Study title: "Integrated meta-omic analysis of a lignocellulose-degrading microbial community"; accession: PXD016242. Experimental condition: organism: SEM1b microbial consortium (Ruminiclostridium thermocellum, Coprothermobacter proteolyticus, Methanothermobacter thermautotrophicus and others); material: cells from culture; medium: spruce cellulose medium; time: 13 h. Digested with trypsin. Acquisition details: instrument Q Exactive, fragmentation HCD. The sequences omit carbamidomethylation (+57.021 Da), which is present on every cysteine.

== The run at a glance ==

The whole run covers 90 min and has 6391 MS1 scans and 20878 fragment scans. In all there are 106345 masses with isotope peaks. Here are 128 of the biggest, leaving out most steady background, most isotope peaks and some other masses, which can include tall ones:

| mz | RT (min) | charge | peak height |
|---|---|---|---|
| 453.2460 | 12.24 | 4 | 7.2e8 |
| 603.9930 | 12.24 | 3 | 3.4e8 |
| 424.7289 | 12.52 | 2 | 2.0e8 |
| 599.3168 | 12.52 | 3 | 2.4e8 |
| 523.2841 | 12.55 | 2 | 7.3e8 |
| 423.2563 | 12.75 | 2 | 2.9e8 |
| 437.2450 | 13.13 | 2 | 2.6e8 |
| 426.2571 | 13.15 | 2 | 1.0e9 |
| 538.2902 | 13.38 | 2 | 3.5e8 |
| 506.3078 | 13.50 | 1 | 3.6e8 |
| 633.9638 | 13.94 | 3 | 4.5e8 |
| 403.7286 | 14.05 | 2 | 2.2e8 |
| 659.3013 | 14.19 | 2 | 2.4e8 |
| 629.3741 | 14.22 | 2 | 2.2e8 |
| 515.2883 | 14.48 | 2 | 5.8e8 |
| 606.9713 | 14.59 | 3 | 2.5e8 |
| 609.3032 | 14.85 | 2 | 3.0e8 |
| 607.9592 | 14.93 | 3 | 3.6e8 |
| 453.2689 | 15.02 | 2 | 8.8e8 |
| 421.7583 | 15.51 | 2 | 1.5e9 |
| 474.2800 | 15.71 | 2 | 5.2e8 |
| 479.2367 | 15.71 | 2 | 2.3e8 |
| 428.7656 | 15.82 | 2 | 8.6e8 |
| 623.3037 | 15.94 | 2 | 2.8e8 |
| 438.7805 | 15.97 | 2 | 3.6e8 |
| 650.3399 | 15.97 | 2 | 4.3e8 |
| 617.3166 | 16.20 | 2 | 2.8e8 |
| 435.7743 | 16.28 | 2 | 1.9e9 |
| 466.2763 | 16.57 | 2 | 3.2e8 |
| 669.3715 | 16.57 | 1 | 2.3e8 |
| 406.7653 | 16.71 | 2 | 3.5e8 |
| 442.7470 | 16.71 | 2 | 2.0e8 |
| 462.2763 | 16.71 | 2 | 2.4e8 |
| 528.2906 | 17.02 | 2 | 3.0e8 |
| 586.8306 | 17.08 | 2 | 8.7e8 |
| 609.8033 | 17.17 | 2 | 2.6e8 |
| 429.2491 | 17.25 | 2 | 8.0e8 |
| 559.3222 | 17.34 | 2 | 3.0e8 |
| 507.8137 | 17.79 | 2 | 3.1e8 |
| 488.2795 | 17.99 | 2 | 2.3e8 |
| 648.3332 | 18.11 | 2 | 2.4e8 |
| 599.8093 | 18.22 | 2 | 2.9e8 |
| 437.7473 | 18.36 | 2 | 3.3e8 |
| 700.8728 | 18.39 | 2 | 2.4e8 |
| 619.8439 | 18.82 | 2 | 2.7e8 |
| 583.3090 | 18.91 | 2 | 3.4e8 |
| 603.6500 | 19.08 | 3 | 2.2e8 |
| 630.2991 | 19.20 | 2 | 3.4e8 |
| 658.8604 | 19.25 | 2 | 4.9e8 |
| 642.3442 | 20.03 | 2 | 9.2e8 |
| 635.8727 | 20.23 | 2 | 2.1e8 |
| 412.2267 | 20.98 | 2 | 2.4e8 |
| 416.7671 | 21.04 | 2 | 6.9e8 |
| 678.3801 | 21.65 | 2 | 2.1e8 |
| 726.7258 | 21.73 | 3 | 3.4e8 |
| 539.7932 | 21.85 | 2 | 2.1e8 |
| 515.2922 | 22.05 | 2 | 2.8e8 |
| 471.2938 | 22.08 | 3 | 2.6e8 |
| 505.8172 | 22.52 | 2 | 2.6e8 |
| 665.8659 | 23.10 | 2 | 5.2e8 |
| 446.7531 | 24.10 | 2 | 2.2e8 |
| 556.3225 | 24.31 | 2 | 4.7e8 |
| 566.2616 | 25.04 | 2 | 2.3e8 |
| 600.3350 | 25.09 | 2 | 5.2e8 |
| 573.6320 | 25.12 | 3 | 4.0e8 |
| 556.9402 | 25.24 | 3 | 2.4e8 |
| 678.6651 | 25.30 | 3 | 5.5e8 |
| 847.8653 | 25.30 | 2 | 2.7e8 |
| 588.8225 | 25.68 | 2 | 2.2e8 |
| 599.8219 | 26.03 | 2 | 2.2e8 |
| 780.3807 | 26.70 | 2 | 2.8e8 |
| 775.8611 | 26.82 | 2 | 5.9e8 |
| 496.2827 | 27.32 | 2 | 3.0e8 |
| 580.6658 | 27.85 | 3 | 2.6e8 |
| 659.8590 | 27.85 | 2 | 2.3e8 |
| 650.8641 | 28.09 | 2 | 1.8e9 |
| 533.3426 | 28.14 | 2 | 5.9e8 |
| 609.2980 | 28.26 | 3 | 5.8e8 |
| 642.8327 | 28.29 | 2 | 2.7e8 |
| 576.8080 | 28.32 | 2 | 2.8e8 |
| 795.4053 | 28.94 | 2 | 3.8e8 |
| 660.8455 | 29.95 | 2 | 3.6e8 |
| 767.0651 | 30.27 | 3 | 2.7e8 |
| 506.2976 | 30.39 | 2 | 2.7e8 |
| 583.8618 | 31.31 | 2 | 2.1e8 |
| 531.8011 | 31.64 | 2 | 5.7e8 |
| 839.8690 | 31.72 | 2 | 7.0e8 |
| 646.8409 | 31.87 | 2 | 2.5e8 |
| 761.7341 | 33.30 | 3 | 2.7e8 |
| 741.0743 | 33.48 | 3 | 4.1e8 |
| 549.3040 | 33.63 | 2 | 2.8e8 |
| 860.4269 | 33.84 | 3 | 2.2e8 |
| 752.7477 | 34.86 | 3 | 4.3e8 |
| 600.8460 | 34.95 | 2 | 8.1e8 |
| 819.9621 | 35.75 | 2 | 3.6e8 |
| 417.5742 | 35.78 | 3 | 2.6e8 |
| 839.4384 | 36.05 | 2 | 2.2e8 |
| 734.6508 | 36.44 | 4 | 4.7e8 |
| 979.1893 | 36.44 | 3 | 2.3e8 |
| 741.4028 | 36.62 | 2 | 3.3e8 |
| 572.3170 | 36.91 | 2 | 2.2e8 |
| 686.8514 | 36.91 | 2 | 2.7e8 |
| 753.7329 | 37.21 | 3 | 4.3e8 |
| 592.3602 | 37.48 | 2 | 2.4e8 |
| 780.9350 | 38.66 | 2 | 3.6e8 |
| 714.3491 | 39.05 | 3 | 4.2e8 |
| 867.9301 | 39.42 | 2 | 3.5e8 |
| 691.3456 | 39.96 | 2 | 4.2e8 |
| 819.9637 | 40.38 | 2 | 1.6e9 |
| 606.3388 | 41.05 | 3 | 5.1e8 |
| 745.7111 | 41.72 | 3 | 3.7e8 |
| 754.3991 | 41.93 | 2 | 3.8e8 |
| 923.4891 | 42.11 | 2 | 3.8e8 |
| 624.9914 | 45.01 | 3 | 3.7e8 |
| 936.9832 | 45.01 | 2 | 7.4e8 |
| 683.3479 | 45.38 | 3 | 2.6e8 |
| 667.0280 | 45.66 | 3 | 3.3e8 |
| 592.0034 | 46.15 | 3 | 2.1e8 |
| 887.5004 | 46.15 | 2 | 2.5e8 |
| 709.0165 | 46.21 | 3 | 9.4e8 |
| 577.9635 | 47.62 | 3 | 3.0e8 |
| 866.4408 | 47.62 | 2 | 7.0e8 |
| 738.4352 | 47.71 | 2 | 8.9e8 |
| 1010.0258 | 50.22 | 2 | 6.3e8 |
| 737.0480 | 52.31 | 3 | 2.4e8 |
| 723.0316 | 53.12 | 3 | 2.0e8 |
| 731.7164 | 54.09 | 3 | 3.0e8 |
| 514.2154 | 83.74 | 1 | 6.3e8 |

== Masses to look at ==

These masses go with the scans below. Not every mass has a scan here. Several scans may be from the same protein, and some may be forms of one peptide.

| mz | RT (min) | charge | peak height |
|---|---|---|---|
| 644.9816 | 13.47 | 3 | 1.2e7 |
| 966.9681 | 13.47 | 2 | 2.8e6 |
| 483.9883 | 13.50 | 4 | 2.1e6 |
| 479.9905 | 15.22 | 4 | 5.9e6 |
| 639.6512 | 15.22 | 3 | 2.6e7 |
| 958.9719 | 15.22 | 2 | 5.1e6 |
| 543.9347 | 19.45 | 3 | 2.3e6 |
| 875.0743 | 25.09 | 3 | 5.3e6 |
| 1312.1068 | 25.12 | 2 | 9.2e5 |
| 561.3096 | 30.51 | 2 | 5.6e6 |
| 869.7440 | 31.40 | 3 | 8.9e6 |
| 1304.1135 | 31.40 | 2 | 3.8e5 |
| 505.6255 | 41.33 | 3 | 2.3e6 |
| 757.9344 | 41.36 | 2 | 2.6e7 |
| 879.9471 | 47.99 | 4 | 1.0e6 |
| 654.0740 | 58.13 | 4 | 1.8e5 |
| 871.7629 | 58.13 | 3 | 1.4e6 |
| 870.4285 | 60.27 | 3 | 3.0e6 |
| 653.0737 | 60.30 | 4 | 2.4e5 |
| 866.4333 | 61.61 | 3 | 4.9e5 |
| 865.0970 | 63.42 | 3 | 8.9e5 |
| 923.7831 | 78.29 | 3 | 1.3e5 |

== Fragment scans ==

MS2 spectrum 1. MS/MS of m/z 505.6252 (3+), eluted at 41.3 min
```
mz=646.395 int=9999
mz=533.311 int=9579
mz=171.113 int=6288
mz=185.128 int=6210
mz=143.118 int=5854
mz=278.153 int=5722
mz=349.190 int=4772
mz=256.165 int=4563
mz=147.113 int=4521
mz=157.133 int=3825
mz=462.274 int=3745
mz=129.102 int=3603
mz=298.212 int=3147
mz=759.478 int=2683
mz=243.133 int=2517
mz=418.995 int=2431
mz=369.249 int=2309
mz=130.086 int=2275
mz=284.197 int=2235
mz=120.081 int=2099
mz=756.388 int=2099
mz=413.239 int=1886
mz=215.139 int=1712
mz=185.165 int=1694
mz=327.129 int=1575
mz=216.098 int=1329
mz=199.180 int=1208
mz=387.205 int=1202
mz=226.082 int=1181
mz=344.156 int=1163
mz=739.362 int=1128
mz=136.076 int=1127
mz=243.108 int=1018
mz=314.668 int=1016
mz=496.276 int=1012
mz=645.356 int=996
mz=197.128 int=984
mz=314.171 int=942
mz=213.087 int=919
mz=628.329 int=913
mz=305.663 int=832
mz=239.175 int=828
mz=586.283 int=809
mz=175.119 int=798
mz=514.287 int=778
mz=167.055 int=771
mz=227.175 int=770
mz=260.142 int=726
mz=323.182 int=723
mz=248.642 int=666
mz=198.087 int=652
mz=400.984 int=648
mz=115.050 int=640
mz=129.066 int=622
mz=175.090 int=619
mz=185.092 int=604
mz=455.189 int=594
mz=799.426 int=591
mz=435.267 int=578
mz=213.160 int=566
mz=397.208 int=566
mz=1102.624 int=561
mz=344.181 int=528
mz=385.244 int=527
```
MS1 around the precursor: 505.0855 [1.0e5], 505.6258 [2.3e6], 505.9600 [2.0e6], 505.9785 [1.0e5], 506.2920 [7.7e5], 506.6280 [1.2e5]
Fragment matches:
y1	147.11
y2	278.15
y3	349.19
y4	462.27
y5	533.31
y6	646.40
y7	759.48
y10	1102.62
b2	171.11
b3	284.20
b4	413.24
b5	514.29
b6	628.33
b7	756.39
y1-H2O	129.10
y1-NH3	130.09
y2-H2O	260.14
b5-H2O	496.28
b7-NH3	739.36
a2	143.12
a4	385.24
internal AL-CO	157.13
internal AL	185.13
internal TN-H2O	198.09
internal LI-CO	199.18
internal LE-CO	215.14
internal TN	216.10
internal LI	227.18
internal NQ	243.11
internal LE	243.13
internal ALA	256.17
internal LIA	298.21
internal ALE	314.17
internal TNQ	344.16
internal LET	344.18
internal IALA	369.25
internal ALAM	387.21
Possible identities:
1. VALETNQLIALAMK (prob. 99%)

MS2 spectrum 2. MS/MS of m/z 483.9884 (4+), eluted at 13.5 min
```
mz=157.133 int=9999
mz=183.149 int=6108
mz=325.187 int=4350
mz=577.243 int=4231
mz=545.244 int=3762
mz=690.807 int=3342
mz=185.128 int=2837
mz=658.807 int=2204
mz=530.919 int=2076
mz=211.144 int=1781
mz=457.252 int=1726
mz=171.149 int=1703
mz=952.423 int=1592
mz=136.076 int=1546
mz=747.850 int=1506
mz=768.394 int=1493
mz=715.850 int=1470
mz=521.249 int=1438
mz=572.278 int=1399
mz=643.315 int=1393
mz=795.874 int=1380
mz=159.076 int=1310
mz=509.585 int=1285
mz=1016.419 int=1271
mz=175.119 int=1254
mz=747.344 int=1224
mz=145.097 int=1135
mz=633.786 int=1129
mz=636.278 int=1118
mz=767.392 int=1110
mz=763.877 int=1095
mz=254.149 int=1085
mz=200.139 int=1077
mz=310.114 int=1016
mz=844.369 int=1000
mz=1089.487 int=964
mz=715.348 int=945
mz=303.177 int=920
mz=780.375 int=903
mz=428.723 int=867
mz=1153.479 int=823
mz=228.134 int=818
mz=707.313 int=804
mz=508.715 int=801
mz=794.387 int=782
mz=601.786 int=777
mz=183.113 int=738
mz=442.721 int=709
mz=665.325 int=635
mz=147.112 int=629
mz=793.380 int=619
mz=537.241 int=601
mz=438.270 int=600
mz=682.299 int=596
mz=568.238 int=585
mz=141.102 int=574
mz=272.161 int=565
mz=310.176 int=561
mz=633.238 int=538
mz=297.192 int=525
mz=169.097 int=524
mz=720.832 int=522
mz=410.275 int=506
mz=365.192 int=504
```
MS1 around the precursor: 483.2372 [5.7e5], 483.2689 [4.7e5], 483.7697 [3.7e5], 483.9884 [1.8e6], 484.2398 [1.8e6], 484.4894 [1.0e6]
Fragment matches:
y1	175.12
y3	303.18
y5	521.25
y6	636.28
y7	707.31
y8	844.37
y10	1016.42
y10 2+	508.72
y11	1153.48
y11 2+	577.24
y12 2+	633.79
y13 2+	690.81
y14 2+	747.34
y15 2+	795.87
y15 3+	530.92
b2	185.13
b3	272.16
y5-CH4SO	457.25
y6-CH4SO	572.28
y7-CH4SO	643.32
y8-CH4SO	780.38
y10-CH4SO	952.42
y11-CH4SO	1089.49
y11-CH4SO 2+	545.24
y11-H2O 2+	568.24
y12-CH4SO 2+	601.79
y13-CH4SO 2+	658.81
y13-NH3 2+	682.30
y14-CH4SO 2+	715.35
y15-CH4SO 2+	763.88
b3-H2O	254.15
b4-H2O	325.19
a2	157.13
internal AP-CO	141.10
internal SA	159.08
internal AP	169.10
internal PI-CO	183.15
internal IN-CO	200.14
internal PI	211.14
internal IN	228.13
internal HGD	310.11
internal NIH	365.19
internal PINI	438.27
y14-CH4SO 2+ M+1	715.85
y14 2+ M+1	747.85
Possible identities:
1. ALSAPINIHGDHADAM[Oxidation]GAR (prob. 99%)

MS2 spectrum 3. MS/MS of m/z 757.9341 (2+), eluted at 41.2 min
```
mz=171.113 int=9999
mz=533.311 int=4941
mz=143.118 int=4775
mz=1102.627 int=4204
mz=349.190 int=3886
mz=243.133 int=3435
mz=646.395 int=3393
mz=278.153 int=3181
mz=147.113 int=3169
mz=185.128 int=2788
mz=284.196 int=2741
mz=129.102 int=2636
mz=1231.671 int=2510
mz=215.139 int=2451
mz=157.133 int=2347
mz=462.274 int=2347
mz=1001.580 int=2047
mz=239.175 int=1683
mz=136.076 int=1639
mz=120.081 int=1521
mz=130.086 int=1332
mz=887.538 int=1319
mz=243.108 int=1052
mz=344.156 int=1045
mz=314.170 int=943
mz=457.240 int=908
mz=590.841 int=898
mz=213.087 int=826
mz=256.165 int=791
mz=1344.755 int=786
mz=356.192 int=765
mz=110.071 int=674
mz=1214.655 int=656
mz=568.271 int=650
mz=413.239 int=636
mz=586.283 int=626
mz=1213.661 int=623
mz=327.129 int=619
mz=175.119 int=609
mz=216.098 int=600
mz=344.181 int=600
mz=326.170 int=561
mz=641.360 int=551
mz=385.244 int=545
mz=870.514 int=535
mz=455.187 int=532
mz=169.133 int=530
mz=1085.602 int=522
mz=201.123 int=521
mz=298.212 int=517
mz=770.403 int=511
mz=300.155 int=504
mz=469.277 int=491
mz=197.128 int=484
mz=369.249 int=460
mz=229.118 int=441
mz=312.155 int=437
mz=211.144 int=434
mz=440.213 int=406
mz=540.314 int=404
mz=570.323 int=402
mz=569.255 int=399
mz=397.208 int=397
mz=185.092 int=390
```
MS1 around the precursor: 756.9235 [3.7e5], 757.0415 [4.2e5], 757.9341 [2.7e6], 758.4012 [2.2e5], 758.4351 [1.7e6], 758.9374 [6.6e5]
Same neutral mass as scan 1, in a different charge state and at about the same time. The peaks in common include that scan's b4, y1, y2, y3, y4, y5, y6 and y10.
Fragment matches:
y1	147.11
y2	278.15
y3	349.19
y4	462.27
y5	533.31
y6	646.40
y8	887.54
y9	1001.58
y10	1102.63
y11	1231.67
y12	1344.76
b2	171.11
b3	284.20
b4	413.24
y1-H2O	129.10
y1-NH3	130.09
y8-NH3	870.51
y10-NH3	1085.60
y11-H2O	1213.66
a2	143.12
a4	385.24
internal AL-CO	157.13
internal AL	185.13
internal LE-CO	215.14
internal TN	216.10
internal NQ	243.11
internal LE	243.13
internal ALA	256.17
internal LIA	298.21
internal ALE	314.17
internal LET-H2O	326.17
internal TNQ	344.16
internal LET	344.18
internal NQL	356.19
internal IALA	369.25
internal TNQL	457.24
internal NQLI	469.28
y11-H2O M+1	1214.66
Possible identities:
1. VALETNQLIALAMK (prob. 99%)

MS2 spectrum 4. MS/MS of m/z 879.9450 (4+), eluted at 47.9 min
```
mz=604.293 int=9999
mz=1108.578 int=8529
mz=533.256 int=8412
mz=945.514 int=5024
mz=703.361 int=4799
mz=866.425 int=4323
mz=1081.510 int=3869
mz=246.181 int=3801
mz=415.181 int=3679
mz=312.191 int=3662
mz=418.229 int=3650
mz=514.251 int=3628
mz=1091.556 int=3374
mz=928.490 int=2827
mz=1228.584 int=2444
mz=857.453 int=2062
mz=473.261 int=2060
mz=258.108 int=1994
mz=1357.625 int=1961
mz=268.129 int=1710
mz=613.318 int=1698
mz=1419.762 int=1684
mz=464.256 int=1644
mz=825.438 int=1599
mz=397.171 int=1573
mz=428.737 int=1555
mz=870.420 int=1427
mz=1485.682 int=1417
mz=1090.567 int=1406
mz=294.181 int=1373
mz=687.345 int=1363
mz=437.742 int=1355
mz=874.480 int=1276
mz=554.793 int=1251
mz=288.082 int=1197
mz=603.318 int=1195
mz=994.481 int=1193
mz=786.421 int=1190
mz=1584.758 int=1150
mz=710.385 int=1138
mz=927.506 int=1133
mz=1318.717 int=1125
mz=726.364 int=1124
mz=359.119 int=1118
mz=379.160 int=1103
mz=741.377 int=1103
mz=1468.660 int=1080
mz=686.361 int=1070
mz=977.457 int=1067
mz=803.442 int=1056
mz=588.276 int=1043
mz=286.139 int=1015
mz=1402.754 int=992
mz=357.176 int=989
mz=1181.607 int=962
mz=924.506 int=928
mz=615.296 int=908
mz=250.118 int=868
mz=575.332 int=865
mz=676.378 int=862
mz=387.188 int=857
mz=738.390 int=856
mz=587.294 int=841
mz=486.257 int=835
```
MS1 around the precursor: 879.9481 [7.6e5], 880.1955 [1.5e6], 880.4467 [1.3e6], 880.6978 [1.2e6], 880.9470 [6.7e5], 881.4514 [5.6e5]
Fragment matches:
y2	246.18
y4	418.23
y5	533.26
y6	604.29
y7	703.36
y8	866.43
y9	994.48
y10	1081.51
y11	1228.58
y12	1357.63
y13	1485.68
y14	1584.76
b7	803.44
b8	874.48
b8 2+	437.74
b9	945.51
b9 2+	473.26
b10	1108.58
b10 2+	554.79
b11 2+	603.32
b12	1318.72
b13	1419.76
b13 2+	710.39
y9-NH3	977.46
y13-NH3	1468.66
b5-H2O	587.29
b5-NH3	588.28
b6-H2O	686.36
b6-NH3	687.35
b7-NH3	786.42
b8-NH3	857.45
b8-H2O 2+	428.74
b9-H2O	927.51
b9-NH3	928.49
b9-H2O 2+	464.26
b10-H2O	1090.57
b10-NH3	1091.56
internal QE	258.11
internal TPS-H2O	268.13
internal TPS	286.14
internal N[Deamidated]GD	288.08
internal PIT-H2O	294.18
internal PIT	312.19
internal VQE	357.18
internal AN[Deamidated]GD	359.12
internal SQY	379.16
internal TPST	387.19
internal PSTE	415.18
internal PSTEV	514.25
internal PHVVAA	575.33
internal PSTEVV	613.32
Possible identities:
1. QIEPHVVAAYPITPSTEVVQEFSQYVAN[Deamidated]GDVK (prob. 99%)

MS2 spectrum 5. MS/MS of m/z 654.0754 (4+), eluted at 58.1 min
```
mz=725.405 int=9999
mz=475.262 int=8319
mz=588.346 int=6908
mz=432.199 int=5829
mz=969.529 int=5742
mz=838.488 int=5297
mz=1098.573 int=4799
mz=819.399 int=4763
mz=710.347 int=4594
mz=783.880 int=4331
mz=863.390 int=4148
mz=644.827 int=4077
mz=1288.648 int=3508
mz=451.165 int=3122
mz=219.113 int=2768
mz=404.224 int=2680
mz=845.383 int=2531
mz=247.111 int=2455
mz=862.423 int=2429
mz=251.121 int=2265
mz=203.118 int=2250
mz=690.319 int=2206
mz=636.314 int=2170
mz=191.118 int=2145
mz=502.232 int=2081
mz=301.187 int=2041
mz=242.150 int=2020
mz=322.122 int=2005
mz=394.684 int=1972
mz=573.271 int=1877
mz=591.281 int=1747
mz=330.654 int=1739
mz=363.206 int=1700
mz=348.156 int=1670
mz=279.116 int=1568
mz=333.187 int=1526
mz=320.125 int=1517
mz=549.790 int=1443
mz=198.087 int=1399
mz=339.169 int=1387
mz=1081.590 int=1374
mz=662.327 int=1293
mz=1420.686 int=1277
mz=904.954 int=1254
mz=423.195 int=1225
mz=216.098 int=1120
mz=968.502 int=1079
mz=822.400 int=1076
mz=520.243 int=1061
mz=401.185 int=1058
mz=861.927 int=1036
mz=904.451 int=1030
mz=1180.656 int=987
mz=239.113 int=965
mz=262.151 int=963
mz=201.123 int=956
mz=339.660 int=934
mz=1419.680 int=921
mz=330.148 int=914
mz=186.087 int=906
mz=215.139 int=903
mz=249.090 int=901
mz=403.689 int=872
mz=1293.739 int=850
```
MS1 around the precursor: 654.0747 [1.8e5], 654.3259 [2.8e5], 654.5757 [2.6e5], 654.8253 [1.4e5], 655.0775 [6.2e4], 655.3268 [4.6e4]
Fragment matches:
y2	262.15
y3	333.19
y4	404.22
y5	475.26
y6	588.35
y7	725.41
y7 2+	363.21
y8	838.49
y9	969.53
y10	1098.57
y10 2+	549.79
y11	1288.65
y11 2+	644.83
y12	1419.68
y12 2+	710.35
y13 2+	783.88
y14 2+	819.40
y16 2+	904.45
b2	247.11
b3	348.16
b5	520.24
b6	591.28
b9	863.39
y11-NH3 2+	636.31
b3-H2O	330.15
b4-H2O	401.19
b5-H2O	502.23
b6-H2O	573.27
b9-H2O	845.38
internal QG	186.09
internal AF-CO	191.12
internal SQ-H2O	198.09
internal SQ	216.10
internal AF	219.11
internal GLA	242.15
internal M[Oxidation]T	249.09
internal FM-CO	251.12
internal FM	279.12
internal W[Trp->Kynurenin]E	320.13
internal MW[Trp->Kynurenin]	322.12
internal MW[Trp->Kynurenin]E	451.17
y16 2+ M+1	904.95
y12 M+1	1420.69
Possible identities:
1. VM[Oxidation]TATASQGLAFMW[Trp->Kynurenin]EMLHIAAASR (prob. 90%)

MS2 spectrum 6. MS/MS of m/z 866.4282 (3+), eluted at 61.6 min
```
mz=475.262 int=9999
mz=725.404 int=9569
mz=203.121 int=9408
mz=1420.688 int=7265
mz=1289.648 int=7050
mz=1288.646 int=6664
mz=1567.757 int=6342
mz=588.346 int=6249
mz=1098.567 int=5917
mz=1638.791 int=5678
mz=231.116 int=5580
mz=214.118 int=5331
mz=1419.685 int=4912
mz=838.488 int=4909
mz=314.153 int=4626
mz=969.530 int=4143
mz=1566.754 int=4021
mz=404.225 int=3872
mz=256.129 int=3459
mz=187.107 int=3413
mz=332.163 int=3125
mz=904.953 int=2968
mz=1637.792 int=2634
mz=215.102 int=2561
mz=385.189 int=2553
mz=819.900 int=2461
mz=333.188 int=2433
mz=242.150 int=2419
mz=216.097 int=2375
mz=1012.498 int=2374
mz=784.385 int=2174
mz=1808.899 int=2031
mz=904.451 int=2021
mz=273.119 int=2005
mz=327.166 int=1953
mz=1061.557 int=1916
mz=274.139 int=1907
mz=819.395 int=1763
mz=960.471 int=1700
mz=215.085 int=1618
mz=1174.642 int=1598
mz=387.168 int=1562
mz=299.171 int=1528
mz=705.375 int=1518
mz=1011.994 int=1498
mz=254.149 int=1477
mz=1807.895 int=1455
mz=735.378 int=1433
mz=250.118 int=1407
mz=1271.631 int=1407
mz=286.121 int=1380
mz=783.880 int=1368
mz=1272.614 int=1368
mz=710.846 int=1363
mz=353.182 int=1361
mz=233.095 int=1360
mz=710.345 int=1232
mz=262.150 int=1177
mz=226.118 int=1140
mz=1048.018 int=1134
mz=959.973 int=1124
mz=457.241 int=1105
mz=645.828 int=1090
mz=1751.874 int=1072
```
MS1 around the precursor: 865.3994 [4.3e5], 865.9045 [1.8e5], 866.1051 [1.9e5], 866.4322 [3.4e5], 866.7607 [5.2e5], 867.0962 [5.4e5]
Relative to scan 5, the neutral mass is about 16.01 Da lighter. The peaks in common include scan 5's y9, y10, y11, y12, y12 2+, y13 2+, y14 2+ and y16 2+.
Fragment matches:
y2	262.15
y3	333.19
y4	404.23
y5	475.26
y6	588.35
y7	725.40
y8	838.49
y9	969.53
y10	1098.57
y11	1288.65
y12	1419.69
y12 2+	710.35
y13	1566.75
y13 2+	783.88
y14	1637.79
y14 2+	819.40
y16	1807.90
y16 2+	904.45
y18 2+	1011.99
b2	231.12
b3	332.16
b10	960.47
y17-NH3 2+	959.97
b3-H2O	314.15
b4-H2O	385.19
a2	203.12
internal AAA	214.12
internal MT-H2O	215.09
internal SQ	216.10
internal MT	233.10
internal GLA	242.15
internal TAT-H2O	256.13
internal SQG	273.12
internal TAT	274.14
internal QGL	299.17
y12 2+ M+1	710.85
y13 2+ M+1	784.39
y14 2+ M+1	819.90
y16 2+ M+1	904.95
y18 2+ M+1	1012.50
y11 M+1	1289.65
y12 M+1	1420.69
y13 M+1	1567.76
y16 M+1	1808.90
Possible identities:
1. VMTATASQGLAFMW[Trp->Kynurenin]EMLHIAAASR (prob. 90%)

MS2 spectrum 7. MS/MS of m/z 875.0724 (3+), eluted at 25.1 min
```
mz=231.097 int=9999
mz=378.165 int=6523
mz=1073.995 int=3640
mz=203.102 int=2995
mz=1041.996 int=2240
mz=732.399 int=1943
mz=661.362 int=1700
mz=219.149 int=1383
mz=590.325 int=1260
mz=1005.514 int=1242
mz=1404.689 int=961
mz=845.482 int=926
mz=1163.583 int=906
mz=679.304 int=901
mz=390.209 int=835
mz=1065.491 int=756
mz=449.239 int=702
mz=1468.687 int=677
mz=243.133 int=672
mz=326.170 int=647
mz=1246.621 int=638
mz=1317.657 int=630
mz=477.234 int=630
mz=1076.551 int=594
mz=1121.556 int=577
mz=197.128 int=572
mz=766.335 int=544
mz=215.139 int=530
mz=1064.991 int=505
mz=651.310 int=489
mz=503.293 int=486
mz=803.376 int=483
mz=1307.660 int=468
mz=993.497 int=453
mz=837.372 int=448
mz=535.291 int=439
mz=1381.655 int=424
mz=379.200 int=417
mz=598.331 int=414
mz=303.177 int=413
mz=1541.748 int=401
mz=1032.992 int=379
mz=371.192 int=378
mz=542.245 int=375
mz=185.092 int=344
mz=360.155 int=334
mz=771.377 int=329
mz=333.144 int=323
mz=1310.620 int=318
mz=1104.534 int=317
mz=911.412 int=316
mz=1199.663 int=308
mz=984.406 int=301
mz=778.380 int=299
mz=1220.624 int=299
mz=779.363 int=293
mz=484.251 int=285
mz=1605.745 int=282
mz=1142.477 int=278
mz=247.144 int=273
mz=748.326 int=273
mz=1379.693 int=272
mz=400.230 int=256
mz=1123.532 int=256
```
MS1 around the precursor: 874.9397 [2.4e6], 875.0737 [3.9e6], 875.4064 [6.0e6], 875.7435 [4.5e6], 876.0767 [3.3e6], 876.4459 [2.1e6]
Fragment matches:
y3	303.18
y4	390.21
y5	503.29
y6	590.33
y7	661.36
y8	732.40
y9	845.48
y10	1005.51
y11	1076.55
y12	1163.58
y13	1310.62
y14	1381.66
y15	1468.69
y16	1605.75
y16 2+	803.38
y18 2+	911.41
y21 2+	1074.00
y22 2+	1123.53
b2	231.10
b3	378.17
b4	477.23
y13-CH4SO	1246.62
y14-CH4SO	1317.66
y15-CH4SO	1404.69
y16-CH4SO	1541.75
y16-CH4SO 2+	771.38
y21-CH4SO 2+	1042.00
y21-H2O 2+	1064.99
y21-NH3 2+	1065.49
b3-H2O	360.16
a2	203.10
a4	449.24
internal VP	197.13
internal FV-CO	219.15
internal FV	247.14
internal PVE	326.17
internal PVESE	542.25
internal PVESEH	679.30
Possible identities:
1. TEFVPVESEHSAM[Oxidation]SACLAASLSGAR (prob. 99%)

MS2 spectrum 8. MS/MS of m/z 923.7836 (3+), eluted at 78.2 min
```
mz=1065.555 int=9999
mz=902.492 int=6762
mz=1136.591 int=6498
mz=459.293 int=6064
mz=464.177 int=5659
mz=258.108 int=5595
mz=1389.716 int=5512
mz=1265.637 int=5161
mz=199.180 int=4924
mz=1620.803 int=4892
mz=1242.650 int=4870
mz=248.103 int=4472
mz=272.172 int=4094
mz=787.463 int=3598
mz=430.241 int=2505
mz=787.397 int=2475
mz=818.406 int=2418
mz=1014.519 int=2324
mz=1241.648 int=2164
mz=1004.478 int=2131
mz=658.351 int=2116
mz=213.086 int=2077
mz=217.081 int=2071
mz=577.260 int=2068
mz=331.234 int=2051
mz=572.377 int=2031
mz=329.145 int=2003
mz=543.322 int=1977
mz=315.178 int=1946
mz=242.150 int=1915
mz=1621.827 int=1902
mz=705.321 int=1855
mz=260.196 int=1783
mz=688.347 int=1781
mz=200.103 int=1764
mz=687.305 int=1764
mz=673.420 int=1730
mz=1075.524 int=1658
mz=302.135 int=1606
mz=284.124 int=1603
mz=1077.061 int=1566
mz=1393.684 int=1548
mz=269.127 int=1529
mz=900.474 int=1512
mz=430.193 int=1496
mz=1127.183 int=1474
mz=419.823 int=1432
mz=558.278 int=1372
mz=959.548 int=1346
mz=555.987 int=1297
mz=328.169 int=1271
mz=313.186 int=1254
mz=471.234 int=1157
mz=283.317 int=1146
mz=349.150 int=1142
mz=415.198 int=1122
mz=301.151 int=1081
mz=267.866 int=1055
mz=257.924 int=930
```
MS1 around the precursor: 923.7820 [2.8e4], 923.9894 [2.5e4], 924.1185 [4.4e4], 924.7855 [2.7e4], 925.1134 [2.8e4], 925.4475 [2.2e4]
Fragment matches:
y2	260.20
y3	331.23
y4	459.29
y5	572.38
y6	673.42
y7	787.46
y8	902.49
y9	1065.56
y10	1136.59
y11	1265.64
y12	1393.68
b2	217.08
b4	464.18
b5	577.26
b6	705.32
b7	818.41
b8	1004.48
b9	1075.52
y12-H2O 2+	688.35
b6-H2O	687.31
internal AQ	200.10
internal LQ	242.15
internal GW[Trp->Kynurenin]	248.10
internal QE	258.11
internal AET-H2O	284.12
internal TAQ	301.15
internal AET	302.14
internal IQA	313.19
internal AQE	329.15
internal TGW[Trp->Kynurenin]	349.15
internal ETAQ	430.19
Possible identities:
1. DTGW[Trp->Kynurenin]LQLWAETAQEAYDNTIQAIK (prob. 85%)

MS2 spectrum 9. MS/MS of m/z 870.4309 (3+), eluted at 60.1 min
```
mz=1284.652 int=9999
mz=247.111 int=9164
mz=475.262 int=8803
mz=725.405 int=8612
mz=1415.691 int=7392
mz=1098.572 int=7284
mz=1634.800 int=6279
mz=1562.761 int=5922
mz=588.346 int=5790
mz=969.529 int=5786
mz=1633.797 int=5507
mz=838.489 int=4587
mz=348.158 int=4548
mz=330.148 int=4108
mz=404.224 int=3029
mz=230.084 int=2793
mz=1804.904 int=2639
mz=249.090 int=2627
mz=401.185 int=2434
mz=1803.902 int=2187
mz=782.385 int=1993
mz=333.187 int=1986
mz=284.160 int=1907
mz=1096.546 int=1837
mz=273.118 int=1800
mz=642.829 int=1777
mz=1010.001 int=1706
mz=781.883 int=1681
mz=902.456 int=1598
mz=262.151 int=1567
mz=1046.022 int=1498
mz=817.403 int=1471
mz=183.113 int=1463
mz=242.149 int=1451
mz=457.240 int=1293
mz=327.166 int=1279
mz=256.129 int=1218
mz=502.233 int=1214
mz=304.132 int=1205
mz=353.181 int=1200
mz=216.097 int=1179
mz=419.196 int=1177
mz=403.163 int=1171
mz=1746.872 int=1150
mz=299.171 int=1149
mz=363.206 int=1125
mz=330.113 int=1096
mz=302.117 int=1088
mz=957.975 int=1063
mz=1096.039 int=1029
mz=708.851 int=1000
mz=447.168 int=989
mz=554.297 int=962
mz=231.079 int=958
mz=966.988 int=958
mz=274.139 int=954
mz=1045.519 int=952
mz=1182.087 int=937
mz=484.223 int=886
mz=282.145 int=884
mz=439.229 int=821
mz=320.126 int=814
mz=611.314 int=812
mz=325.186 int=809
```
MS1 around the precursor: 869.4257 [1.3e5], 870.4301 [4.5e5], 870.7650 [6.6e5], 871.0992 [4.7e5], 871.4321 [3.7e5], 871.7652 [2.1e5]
Against scan 5, the neutral mass is about 4.00 Da lighter. Recurring here: scan 5's y4, y5, y6, y7, y7 2+, y8, y9 and y10. Shifted by that mass, divided by the ion's charge: that scan's y11 to 1284.65, y11 2+ to 642.83, y12 to 1415.69, y13 2+ to 781.88, y14 2+ to 817.40.
Fragment matches:
y2	262.15
y3	333.19
y4	404.22
y5	475.26
y6	588.35
y7	725.41
y7 2+	363.21
y8	838.49
y9	969.53
y10	1098.57
y11	1284.65
y11 2+	642.83
y12	1415.69
y13	1562.76
y13 2+	781.88
y14	1633.80
y14 2+	817.40
y15	1746.87
y16	1803.90
y16 2+	902.46
y18 2+	1010.00
y19 2+	1045.52
y20 2+	1096.04
y22 2+	1182.09
b2	247.11
b3	348.16
b4	419.20
y17-NH3 2+	957.98
b2-CH4SO	183.11
b3-CH4SO	284.16
b3-H2O	330.15
b4-H2O	401.19
b5-H2O	502.23
internal SQ	216.10
internal M[Oxidation]T-H2O	231.08
internal GLA	242.15
internal M[Oxidation]T	249.09
internal TAT-H2O	256.13
internal SQG	273.12
internal TAT	274.14
internal QGL	299.17
internal M[Oxidation]TA-H2O	302.12
internal M[Oxidation]TA	320.13
internal MWE	447.17
y13 2+ M+1	782.39
y19 2+ M+1	1046.02
y20 2+ M+1	1096.55
y14 M+1	1634.80
y16 M+1	1804.90
Possible identities:
1. VM[Oxidation]TATASQGLAFMWEMLHIAAASR (prob. 99%)

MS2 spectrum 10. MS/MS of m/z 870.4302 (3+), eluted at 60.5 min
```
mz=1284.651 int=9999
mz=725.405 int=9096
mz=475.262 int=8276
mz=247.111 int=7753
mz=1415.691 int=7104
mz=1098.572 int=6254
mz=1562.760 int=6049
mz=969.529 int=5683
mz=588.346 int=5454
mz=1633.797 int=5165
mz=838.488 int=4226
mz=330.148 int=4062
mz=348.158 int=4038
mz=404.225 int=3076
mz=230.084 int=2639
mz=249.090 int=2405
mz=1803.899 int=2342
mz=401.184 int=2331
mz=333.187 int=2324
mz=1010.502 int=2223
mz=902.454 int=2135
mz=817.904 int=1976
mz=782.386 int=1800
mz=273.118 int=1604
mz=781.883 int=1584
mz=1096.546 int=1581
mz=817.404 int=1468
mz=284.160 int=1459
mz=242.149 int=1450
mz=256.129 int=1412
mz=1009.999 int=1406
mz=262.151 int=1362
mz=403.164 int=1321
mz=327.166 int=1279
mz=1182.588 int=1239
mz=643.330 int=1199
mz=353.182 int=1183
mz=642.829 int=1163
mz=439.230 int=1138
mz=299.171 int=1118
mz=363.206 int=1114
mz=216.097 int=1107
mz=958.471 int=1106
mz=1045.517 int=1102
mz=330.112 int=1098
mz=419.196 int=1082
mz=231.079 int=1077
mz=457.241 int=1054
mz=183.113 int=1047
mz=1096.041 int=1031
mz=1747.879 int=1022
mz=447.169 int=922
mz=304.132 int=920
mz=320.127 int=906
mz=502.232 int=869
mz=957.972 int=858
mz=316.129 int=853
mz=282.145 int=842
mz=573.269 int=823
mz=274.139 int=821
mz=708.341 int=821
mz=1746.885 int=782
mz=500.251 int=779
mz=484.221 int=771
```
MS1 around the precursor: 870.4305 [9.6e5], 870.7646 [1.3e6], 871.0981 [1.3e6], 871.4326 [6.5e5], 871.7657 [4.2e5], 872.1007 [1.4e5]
Same precursor as scan 9 and at about the same time. Recurring here: scan 9's y14, y14 2+, y15, y16, y16 2+, y18 2+, y19 2+ and y20 2+.
Fragment matches:
y2	262.15
y3	333.19
y4	404.23
y5	475.26
y6	588.35
y7	725.41
y7 2+	363.21
y8	838.49
y9	969.53
y10	1098.57
y11	1284.65
y11 2+	642.83
y12	1415.69
y13	1562.76
y13 2+	781.88
y14	1633.80
y14 2+	817.40
y15	1746.89
y16	1803.90
y16 2+	902.45
y18 2+	1010.00
y19 2+	1045.52
y20 2+	1096.04
b2	247.11
b3	348.16
b4	419.20
y17-NH3 2+	957.97
b2-CH4SO	183.11
b3-CH4SO	284.16
b3-H2O	330.15
b4-H2O	401.18
b5-H2O	502.23
b6-H2O	573.27
b10-H2O	958.47
internal SQ	216.10
internal M[Oxidation]T-H2O	231.08
internal GLA	242.15
internal M[Oxidation]T	249.09
internal TAT-H2O	256.13
internal SQG	273.12
internal TAT	274.14
internal QGL	299.17
internal WE	316.13
internal M[Oxidation]TA	320.13
internal MWE	447.17
y11 2+ M+1	643.33
y13 2+ M+1	782.39
y14 2+ M+1	817.90
y18 2+ M+1	1010.50
y20 2+ M+1	1096.55
y15 M+1	1747.88
Possible identities:
1. VM[Oxidation]TATASQGLAFMWEMLHIAAASR (prob. 99%)

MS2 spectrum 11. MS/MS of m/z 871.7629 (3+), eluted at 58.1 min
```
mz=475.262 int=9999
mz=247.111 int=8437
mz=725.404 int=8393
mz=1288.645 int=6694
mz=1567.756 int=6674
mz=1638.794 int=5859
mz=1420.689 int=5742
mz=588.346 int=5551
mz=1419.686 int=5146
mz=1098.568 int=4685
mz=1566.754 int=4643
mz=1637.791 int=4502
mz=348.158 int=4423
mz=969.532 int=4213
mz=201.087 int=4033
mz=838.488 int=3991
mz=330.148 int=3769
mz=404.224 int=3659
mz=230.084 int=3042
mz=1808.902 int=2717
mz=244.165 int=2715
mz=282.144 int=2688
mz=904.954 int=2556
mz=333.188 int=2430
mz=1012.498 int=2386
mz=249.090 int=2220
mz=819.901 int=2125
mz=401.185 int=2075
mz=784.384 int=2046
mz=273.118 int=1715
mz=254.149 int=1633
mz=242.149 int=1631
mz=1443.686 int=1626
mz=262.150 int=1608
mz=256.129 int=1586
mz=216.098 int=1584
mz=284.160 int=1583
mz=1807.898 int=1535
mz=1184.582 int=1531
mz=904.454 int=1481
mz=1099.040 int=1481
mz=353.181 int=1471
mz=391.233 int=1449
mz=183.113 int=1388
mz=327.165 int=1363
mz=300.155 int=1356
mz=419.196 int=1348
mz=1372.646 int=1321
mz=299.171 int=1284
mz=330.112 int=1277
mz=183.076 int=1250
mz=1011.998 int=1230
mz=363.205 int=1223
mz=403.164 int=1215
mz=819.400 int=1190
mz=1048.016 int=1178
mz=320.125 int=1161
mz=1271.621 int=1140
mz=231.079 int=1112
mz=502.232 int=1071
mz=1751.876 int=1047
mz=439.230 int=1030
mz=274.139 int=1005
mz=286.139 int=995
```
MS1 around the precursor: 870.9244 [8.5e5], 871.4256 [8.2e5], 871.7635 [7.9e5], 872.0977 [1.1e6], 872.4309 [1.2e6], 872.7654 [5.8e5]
Same neutral mass as scan 5, in a different charge state and at about the same time. Recurring here: that scan's y7 2+, y8, y9, y10, y11, y12, y14 2+ and y16 2+.
Fragment matches:
y2	262.15
y3	333.19
y4	404.22
y5	475.26
y6	588.35
y7	725.40
y7 2+	363.21
y8	838.49
y9	969.53
y10	1098.57
y11	1288.65
y12	1419.69
y13	1566.75
y14	1637.79
y14 2+	819.40
y16	1807.90
y16 2+	904.45
y18 2+	1012.00
b2	247.11
b3	348.16
b4	419.20
y11-NH3	1271.62
b2-CH4SO	183.11
b3-CH4SO	284.16
b3-H2O	330.15
b4-H2O	401.19
b5-H2O	502.23
internal SQ	216.10
internal M[Oxidation]T-H2O	231.08
internal GLA	242.15
internal M[Oxidation]T	249.09
internal TAT-H2O	256.13
internal SQG	273.12
internal TAT	274.14
internal QGL	299.17
internal W[Trp->Kynurenin]E	320.13
y14 2+ M+1	819.90
y16 2+ M+1	904.95
y18 2+ M+1	1012.50
y12 M+1	1420.69
y13 M+1	1567.76
y14 M+1	1638.79
y16 M+1	1808.90
Possible identities:
1. VM[Oxidation]TATASQGLAFMW[Trp->Kynurenin]EMLHIAAASR (prob. 90%)

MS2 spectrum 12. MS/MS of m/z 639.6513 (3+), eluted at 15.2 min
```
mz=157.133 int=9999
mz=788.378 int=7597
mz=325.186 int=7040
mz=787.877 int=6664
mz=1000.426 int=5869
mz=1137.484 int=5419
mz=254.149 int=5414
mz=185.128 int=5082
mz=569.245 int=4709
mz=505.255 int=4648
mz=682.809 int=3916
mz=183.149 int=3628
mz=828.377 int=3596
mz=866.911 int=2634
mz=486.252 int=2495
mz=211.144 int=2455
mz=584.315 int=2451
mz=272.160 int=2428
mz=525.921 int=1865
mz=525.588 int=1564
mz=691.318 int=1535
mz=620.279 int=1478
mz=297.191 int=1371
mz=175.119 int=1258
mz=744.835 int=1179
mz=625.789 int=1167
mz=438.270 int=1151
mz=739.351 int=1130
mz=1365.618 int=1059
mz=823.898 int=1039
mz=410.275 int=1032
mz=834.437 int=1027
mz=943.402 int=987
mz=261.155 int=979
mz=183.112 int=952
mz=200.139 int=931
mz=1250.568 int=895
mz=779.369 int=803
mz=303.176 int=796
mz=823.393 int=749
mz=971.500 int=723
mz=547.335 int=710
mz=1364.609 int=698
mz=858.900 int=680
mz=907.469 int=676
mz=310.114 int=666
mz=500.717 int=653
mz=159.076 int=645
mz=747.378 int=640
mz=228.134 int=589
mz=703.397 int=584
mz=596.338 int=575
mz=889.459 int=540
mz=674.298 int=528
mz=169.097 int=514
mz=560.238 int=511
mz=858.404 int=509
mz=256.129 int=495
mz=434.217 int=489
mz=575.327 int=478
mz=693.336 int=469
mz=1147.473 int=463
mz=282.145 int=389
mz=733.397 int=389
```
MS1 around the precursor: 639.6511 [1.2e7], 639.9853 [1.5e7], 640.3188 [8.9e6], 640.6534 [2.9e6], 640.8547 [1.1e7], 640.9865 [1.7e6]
Relative to scan 2, the neutral mass is about 15.99 Da lighter. Shared peaks include scan 2's b2, b3, y1 and y3. Shifted by that mass: scan 2's y5 to 505.26, y6 to 620.28, y7 to 691.32, y8 to 828.38, y10 to 1000.43.
Fragment matches:
y1	175.12
y3	303.18
y4	434.22
y5	505.26
y6	620.28
y7	691.32
y8	828.38
y9	943.40
y10	1000.43
y10 2+	500.72
y11	1137.48
y11 2+	569.25
y12	1250.57
y12 2+	625.79
y13	1364.61
y13 2+	682.81
y14 2+	739.35
y15 2+	787.88
y16 2+	823.39
y17 2+	866.91
b2	185.13
b3	272.16
y7-NH3	674.30
y11-H2O 2+	560.24
y15-NH3 2+	779.37
y17-NH3 2+	858.40
b3-H2O	254.15
b4-H2O	325.19
a2	157.13
internal SA	159.08
internal AP	169.10
internal PI-CO	183.15
internal IN-CO	200.14
internal PI	211.14
internal IN	228.13
internal SAP	256.13
internal HGD	310.11
internal PINI	438.27
internal PINIH	575.33
y15 2+ M+1	788.38
y16 2+ M+1	823.90
y17-NH3 2+ M+1	858.90
y13 M+1	1365.62
Possible identities:
1. ALSAPINIHGDHADAMGAR (prob. 99%)

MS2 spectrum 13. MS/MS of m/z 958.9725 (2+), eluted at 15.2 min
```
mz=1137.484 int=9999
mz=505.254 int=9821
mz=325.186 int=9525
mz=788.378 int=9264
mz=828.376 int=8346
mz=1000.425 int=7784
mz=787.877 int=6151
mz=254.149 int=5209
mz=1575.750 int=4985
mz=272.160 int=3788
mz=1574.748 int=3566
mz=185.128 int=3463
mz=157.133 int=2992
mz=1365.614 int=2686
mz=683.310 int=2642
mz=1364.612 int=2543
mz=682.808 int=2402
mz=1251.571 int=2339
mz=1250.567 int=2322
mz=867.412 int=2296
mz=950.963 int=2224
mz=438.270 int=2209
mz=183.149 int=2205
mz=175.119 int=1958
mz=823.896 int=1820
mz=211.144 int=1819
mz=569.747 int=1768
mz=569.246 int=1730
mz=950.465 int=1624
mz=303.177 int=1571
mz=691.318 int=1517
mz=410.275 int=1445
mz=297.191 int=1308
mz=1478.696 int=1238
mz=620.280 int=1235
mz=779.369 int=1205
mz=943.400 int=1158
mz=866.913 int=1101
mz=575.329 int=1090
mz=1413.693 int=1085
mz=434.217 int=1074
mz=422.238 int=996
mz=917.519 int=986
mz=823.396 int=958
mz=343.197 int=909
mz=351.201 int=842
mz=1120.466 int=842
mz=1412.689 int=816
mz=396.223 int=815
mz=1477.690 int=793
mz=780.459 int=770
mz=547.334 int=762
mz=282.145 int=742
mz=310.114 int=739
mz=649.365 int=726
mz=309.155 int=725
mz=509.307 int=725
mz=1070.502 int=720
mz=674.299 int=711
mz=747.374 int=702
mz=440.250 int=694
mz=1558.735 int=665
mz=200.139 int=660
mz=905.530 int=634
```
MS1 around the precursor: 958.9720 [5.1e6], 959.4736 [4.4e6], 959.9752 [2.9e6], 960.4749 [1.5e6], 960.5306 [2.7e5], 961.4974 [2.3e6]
Same neutral mass as scan 12, in a different charge state and at about the same time. Recurring here: that scan's y11, y11 2+, y12, y13, y13 2+, y15 2+, y16 2+ and y17 2+.
Fragment matches:
y1	175.12
y3	303.18
y4	434.22
y5	505.25
y6	620.28
y7	691.32
y8	828.38
y9	943.40
y10	1000.43
y11	1137.48
y11 2+	569.25
y12	1250.57
y13	1364.61
y13 2+	682.81
y14	1477.69
y15	1574.75
y15 2+	787.88
y16 2+	823.40
y17 2+	866.91
b2	185.13
b3	272.16
b4	343.20
b5	440.25
b8	780.46
b9	917.52
b14	1412.69
y11-NH3	1120.47
y15-NH3 2+	779.37
b3-H2O	254.15
b4-H2O	325.19
b5-H2O	422.24
b7-H2O	649.37
a2	157.13
precursor-NH3 2+	950.47
internal PI-CO	183.15
internal PI	211.14
internal HGD	310.11
internal APIN	396.22
internal PINI	438.27
internal PINIH	575.33
y11 2+ M+1	569.75
y13 2+ M+1	683.31
y15 2+ M+1	788.38
y16 2+ M+1	823.90
precursor-NH3 2+ M+1	950.96
y12 M+1	1251.57
y13 M+1	1365.61
b14 M+1	1413.69
y14 M+1	1478.70
y15 M+1	1575.75
Possible identities:
1. ALSAPINIHGDHADAMGAR (prob. 99%)

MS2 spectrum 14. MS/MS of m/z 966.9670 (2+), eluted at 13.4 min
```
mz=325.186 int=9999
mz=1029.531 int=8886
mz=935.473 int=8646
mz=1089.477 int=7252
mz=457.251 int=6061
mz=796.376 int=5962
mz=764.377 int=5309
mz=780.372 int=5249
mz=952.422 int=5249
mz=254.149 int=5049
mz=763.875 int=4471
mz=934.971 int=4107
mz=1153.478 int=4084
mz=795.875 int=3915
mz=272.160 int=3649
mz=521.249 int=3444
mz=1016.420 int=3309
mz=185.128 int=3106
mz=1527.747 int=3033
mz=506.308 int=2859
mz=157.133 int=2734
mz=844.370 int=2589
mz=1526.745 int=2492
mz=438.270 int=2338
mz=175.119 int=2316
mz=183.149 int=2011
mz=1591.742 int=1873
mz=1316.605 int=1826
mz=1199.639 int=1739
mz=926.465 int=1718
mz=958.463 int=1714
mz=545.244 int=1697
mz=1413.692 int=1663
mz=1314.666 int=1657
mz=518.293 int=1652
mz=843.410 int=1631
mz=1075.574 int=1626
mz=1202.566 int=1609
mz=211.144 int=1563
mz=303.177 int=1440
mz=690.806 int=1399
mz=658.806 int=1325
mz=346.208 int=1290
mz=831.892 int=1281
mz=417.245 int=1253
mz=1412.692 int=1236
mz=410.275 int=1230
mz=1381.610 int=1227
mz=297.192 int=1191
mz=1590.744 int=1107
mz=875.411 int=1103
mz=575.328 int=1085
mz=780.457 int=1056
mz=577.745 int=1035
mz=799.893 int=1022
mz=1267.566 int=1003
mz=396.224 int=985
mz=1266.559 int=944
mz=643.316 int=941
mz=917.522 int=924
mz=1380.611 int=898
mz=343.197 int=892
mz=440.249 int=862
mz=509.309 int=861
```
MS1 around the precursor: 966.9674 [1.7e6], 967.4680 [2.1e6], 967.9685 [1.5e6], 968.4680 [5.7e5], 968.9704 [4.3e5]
Same neutral mass as scan 2, in a different charge state and at about the same time. Recurring here: that scan's y1, y3, y5, y8, y10, y11, y13 2+ and y15 2+.
Fragment matches:
y1	175.12
y3	303.18
y5	521.25
y8	844.37
y10	1016.42
y11	1153.48
y12	1266.56
y13	1380.61
y13 2+	690.81
y15	1590.74
y15 2+	795.88
b2	185.13
b3	272.16
b4	343.20
b5	440.25
b8	780.46
b9	917.52
b14	1412.69
y5-CH4SO	457.25
y7-CH4SO	643.32
y8-CH4SO	780.37
y10-CH4SO	952.42
y11-CH4SO	1089.48
y12-CH4SO	1202.57
y13-CH4SO	1316.61
y13-CH4SO 2+	658.81
y15-CH4SO	1526.75
y15-CH4SO 2+	763.88
b3-H2O	254.15
b4-H2O	325.19
a2	157.13
precursor-CH4SO 2+	934.97
precursor-NH3 2+	958.46
internal APIN	396.22
internal PINI	438.27
internal PINIH	575.33
y15-CH4SO 2+ M+1	764.38
y15 2+ M+1	796.38
precursor-CH4SO 2+ M+1	935.47
y12 M+1	1267.57
y13 M+1	1381.61
b14 M+1	1413.69
y15-CH4SO M+1	1527.75
y15 M+1	1591.74
Possible identities:
1. ALSAPINIHGDHADAM[Oxidation]GAR (prob. 99%)

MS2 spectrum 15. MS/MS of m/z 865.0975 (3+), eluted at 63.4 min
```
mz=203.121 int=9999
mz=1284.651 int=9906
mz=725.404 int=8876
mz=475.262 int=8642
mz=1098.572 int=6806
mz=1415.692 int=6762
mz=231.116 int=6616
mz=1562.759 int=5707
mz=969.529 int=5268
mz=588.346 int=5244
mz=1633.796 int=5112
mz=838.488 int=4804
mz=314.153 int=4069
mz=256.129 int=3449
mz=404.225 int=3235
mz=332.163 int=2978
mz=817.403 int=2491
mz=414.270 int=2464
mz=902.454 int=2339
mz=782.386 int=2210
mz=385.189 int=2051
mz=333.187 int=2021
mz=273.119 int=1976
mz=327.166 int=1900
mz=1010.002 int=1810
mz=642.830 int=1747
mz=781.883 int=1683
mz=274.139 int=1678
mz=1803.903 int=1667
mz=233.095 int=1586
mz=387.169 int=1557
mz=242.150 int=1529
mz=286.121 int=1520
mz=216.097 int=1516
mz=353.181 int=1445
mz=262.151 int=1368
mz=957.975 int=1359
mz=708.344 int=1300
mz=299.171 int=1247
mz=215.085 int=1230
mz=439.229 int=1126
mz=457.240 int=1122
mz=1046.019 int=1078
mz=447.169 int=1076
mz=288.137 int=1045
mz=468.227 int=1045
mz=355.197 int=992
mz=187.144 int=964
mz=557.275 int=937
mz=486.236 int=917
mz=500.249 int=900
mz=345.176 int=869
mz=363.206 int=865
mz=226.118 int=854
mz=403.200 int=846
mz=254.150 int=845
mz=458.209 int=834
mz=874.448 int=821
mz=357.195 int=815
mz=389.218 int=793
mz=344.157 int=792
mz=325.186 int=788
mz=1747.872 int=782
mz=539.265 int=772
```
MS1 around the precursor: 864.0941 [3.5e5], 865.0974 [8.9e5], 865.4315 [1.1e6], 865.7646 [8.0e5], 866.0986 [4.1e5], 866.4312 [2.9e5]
Compared with scan 6, the neutral mass is about 3.99 Da lighter. The peaks in common include scan 6's y3, y4, y5, y6, y7, y8, y9 and y10. Moved by the same mass, divided by the ion's charge: that scan's y11 to 1284.65, y12 to 1415.69, y12 2+ to 708.34, y13 to 1562.76, y13 2+ to 781.88.
Fragment matches:
y2	262.15
y3	333.19
y4	404.23
y5	475.26
y6	588.35
y7	725.40
y7 2+	363.21
y8	838.49
y9	969.53
y10	1098.57
y11	1284.65
y11 2+	642.83
y12	1415.69
y12 2+	708.34
y13	1562.76
y13 2+	781.88
y14	1633.80
y14 2+	817.40
y16	1803.90
y16 2+	902.45
y18 2+	1010.00
b2	231.12
b3	332.16
b4	403.20
y17-NH3 2+	957.98
b3-H2O	314.15
b4-H2O	385.19
b5-H2O	486.24
b6-H2O	557.28
a2	203.12
internal MT-H2O	215.09
internal SQ	216.10
internal MT	233.10
internal GLA	242.15
internal TAT-H2O	256.13
internal SQG	273.12
internal TAT	274.14
internal QGL	299.17
internal ASQG	344.16
internal TATA	345.18
internal GLAF	389.22
internal MWE	447.17
y13 2+ M+1	782.39
Possible identities:
1. VMTATASQGLAFMWEMLHIAAASR (prob. 99%)

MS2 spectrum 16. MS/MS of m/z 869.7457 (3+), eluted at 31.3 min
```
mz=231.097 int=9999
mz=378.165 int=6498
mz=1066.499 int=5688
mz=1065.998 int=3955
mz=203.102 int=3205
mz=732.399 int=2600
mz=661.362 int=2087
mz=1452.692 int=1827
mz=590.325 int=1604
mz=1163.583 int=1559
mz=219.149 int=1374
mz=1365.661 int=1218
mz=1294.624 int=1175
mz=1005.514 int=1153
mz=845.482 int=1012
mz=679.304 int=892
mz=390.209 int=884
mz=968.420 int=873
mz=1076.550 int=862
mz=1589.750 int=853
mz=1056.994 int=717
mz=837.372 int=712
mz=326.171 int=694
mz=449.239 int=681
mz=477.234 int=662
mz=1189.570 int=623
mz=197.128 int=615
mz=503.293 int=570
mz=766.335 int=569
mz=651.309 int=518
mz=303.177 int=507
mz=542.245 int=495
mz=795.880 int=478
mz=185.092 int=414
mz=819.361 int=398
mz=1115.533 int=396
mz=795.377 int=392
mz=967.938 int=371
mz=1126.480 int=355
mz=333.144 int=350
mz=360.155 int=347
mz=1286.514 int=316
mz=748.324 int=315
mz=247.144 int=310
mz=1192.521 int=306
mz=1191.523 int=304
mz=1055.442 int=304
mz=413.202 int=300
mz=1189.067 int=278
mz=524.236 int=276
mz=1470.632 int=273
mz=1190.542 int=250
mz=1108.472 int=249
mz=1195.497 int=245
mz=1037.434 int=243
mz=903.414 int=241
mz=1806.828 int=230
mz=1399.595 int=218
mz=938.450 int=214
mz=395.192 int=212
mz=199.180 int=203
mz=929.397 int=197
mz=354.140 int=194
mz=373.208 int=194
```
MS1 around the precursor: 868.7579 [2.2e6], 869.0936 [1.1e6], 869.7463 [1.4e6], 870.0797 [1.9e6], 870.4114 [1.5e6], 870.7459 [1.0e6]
Compared with scan 7, this peptide measures about 15.98 Da lighter. Shared peaks include that scan's y5, y6, y7, y8, y9, y10, y11 and y12. Shifted by that mass, divided by the ion's charge: scan 7's y13 to 1294.62, y14 to 1365.66, y15 to 1452.69, y16 to 1589.75, y16 2+ to 795.38.
Fragment matches:
y3	303.18
y4	390.21
y5	503.29
y6	590.33
y7	661.36
y8	732.40
y9	845.48
y10	1005.51
y11	1076.55
y12	1163.58
y13	1294.62
y14	1365.66
y15	1452.69
y16	1589.75
y16 2+	795.38
y18 2+	903.41
y19 2+	967.94
y21 2+	1066.00
y22 2+	1115.53
y23 2+	1189.07
b2	231.10
b3	378.17
b4	477.23
b14 2+	766.34
y21-H2O 2+	1056.99
b3-H2O	360.16
a2	203.10
a4	449.24
internal VP	197.13
internal FV-CO	219.15
internal FV	247.14
internal PVE	326.17
internal SEH	354.14
internal PVES	413.20
internal PVESE	542.25
internal PVESEH	679.30
y16 2+ M+1	795.88
y21 2+ M+1	1066.50
y23 2+ M+1	1189.57
Possible identities:
1. TEFVPVESEHSAMSACLAASLSGAR (prob. 99%)

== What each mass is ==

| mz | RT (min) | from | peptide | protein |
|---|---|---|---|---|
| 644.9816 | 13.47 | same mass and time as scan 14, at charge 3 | ALSAPINIHGDHADAM[Oxidation]GAR | Pyruvate synthase subunit PorA (Pyruvate oxidoreductasealpha chain) (POR) (Pyruvic-ferredoxin oxidoreductase subunit alpha) (B5Y9Q8) |
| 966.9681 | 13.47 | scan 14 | ALSAPINIHGDHADAM[Oxidation]GAR | Pyruvate synthase subunit PorA (Pyruvate oxidoreductasealpha chain) (POR) (Pyruvic-ferredoxin oxidoreductase subunit alpha) (B5Y9Q8) |
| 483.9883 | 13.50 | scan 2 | ALSAPINIHGDHADAM[Oxidation]GAR | Pyruvate synthase subunit PorA (Pyruvate oxidoreductasealpha chain) (POR) (Pyruvic-ferredoxin oxidoreductase subunit alpha) (B5Y9Q8) |
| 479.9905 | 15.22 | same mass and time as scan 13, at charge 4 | ALSAPINIHGDHADAMGAR | Pyruvate synthase subunit PorA (Pyruvate oxidoreductasealpha chain) (POR) (Pyruvic-ferredoxin oxidoreductase subunit alpha) (B5Y9Q8) |
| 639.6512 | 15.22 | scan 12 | ALSAPINIHGDHADAMGAR | Pyruvate synthase subunit PorA (Pyruvate oxidoreductasealpha chain) (POR) (Pyruvic-ferredoxin oxidoreductase subunit alpha) (B5Y9Q8) |
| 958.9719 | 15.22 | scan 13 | ALSAPINIHGDHADAMGAR | Pyruvate synthase subunit PorA (Pyruvate oxidoreductasealpha chain) (POR) (Pyruvic-ferredoxin oxidoreductase subunit alpha) (B5Y9Q8) |
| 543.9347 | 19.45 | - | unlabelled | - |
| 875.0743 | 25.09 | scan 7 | TEFVPVESEHSAM[Oxidation]SACLAASLSGAR | Pyruvate synthase subunit PorA (Pyruvate oxidoreductasealpha chain) (POR) (Pyruvic-ferredoxin oxidoreductase subunit alpha) (B5Y9Q8) |
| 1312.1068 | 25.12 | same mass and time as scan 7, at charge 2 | TEFVPVESEHSAM[Oxidation]SACLAASLSGAR | Pyruvate synthase subunit PorA (Pyruvate oxidoreductasealpha chain) (POR) (Pyruvic-ferredoxin oxidoreductase subunit alpha) (B5Y9Q8) |
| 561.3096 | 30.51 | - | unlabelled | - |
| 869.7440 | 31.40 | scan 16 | TEFVPVESEHSAMSACLAASLSGAR | Pyruvate synthase subunit PorA (Pyruvate oxidoreductasealpha chain) (POR) (Pyruvic-ferredoxin oxidoreductase subunit alpha) (B5Y9Q8) |
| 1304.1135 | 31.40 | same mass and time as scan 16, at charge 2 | TEFVPVESEHSAMSACLAASLSGAR | Pyruvate synthase subunit PorA (Pyruvate oxidoreductasealpha chain) (POR) (Pyruvic-ferredoxin oxidoreductase subunit alpha) (B5Y9Q8) |
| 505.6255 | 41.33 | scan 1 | VALETNQLIALAMK | Pyruvate synthase subunit PorA (Pyruvate oxidoreductasealpha chain) (POR) (Pyruvic-ferredoxin oxidoreductase subunit alpha) (B5Y9Q8) |
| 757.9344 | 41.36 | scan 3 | VALETNQLIALAMK | Pyruvate synthase subunit PorA (Pyruvate oxidoreductasealpha chain) (POR) (Pyruvic-ferredoxin oxidoreductase subunit alpha) (B5Y9Q8) |
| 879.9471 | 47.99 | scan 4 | QIEPHVVAAYPITPSTEVVQEFSQYVAN[Deamidated]GDVK | Pyruvate synthase subunit PorA (Pyruvate oxidoreductasealpha chain) (POR) (Pyruvic-ferredoxin oxidoreductase subunit alpha) (B5Y9Q8) |
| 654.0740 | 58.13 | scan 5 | VM[Oxidation]TATASQGLAFMW[Trp->Kynurenin]EMLHIAAASR | Pyruvate synthase subunit PorA (Pyruvate oxidoreductasealpha chain) (POR) (Pyruvic-ferredoxin oxidoreductase subunit alpha) (B5Y9Q8) |
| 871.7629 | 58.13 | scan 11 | VM[Oxidation]TATASQGLAFMW[Trp->Kynurenin]EMLHIAAASR | Pyruvate synthase subunit PorA (Pyruvate oxidoreductasealpha chain) (POR) (Pyruvic-ferredoxin oxidoreductase subunit alpha) (B5Y9Q8) |
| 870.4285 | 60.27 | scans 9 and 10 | VM[Oxidation]TATASQGLAFMWEMLHIAAASR | Pyruvate synthase subunit PorA (Pyruvate oxidoreductasealpha chain) (POR) (Pyruvic-ferredoxin oxidoreductase subunit alpha) (B5Y9Q8) |
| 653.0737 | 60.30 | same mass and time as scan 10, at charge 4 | VM[Oxidation]TATASQGLAFMWEMLHIAAASR | Pyruvate synthase subunit PorA (Pyruvate oxidoreductasealpha chain) (POR) (Pyruvic-ferredoxin oxidoreductase subunit alpha) (B5Y9Q8) |
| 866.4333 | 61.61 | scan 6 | VMTATASQGLAFMW[Trp->Kynurenin]EMLHIAAASR | Pyruvate synthase subunit PorA (Pyruvate oxidoreductasealpha chain) (POR) (Pyruvic-ferredoxin oxidoreductase subunit alpha) (B5Y9Q8) |
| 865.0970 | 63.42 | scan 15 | VMTATASQGLAFMWEMLHIAAASR | Pyruvate synthase subunit PorA (Pyruvate oxidoreductasealpha chain) (POR) (Pyruvic-ferredoxin oxidoreductase subunit alpha) (B5Y9Q8) |
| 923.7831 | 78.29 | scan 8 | DTGW[Trp->Kynurenin]LQLWAETAQEAYDNTIQAIK | Pyruvate synthase subunit PorA (Pyruvate oxidoreductasealpha chain) (POR) (Pyruvic-ferredoxin oxidoreductase subunit alpha) (B5Y9Q8) |

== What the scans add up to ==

- Scans 1, 2, 3, 4, 5, 6, 7, 8, 9, 10, 11, 12, 13, 14, 15 and 16: 6 peptides of Pyruvate synthase subunit PorA (Pyruvate oxidoreductasealpha chain) (POR) (Pyruvic-ferredoxin oxidoreductase subunit alpha) (COPRO5265_1197, B5Y9Q8, Coprothermobacter proteolyticus). These scans cover residues 3-97 and 108-150 of its 392 residues.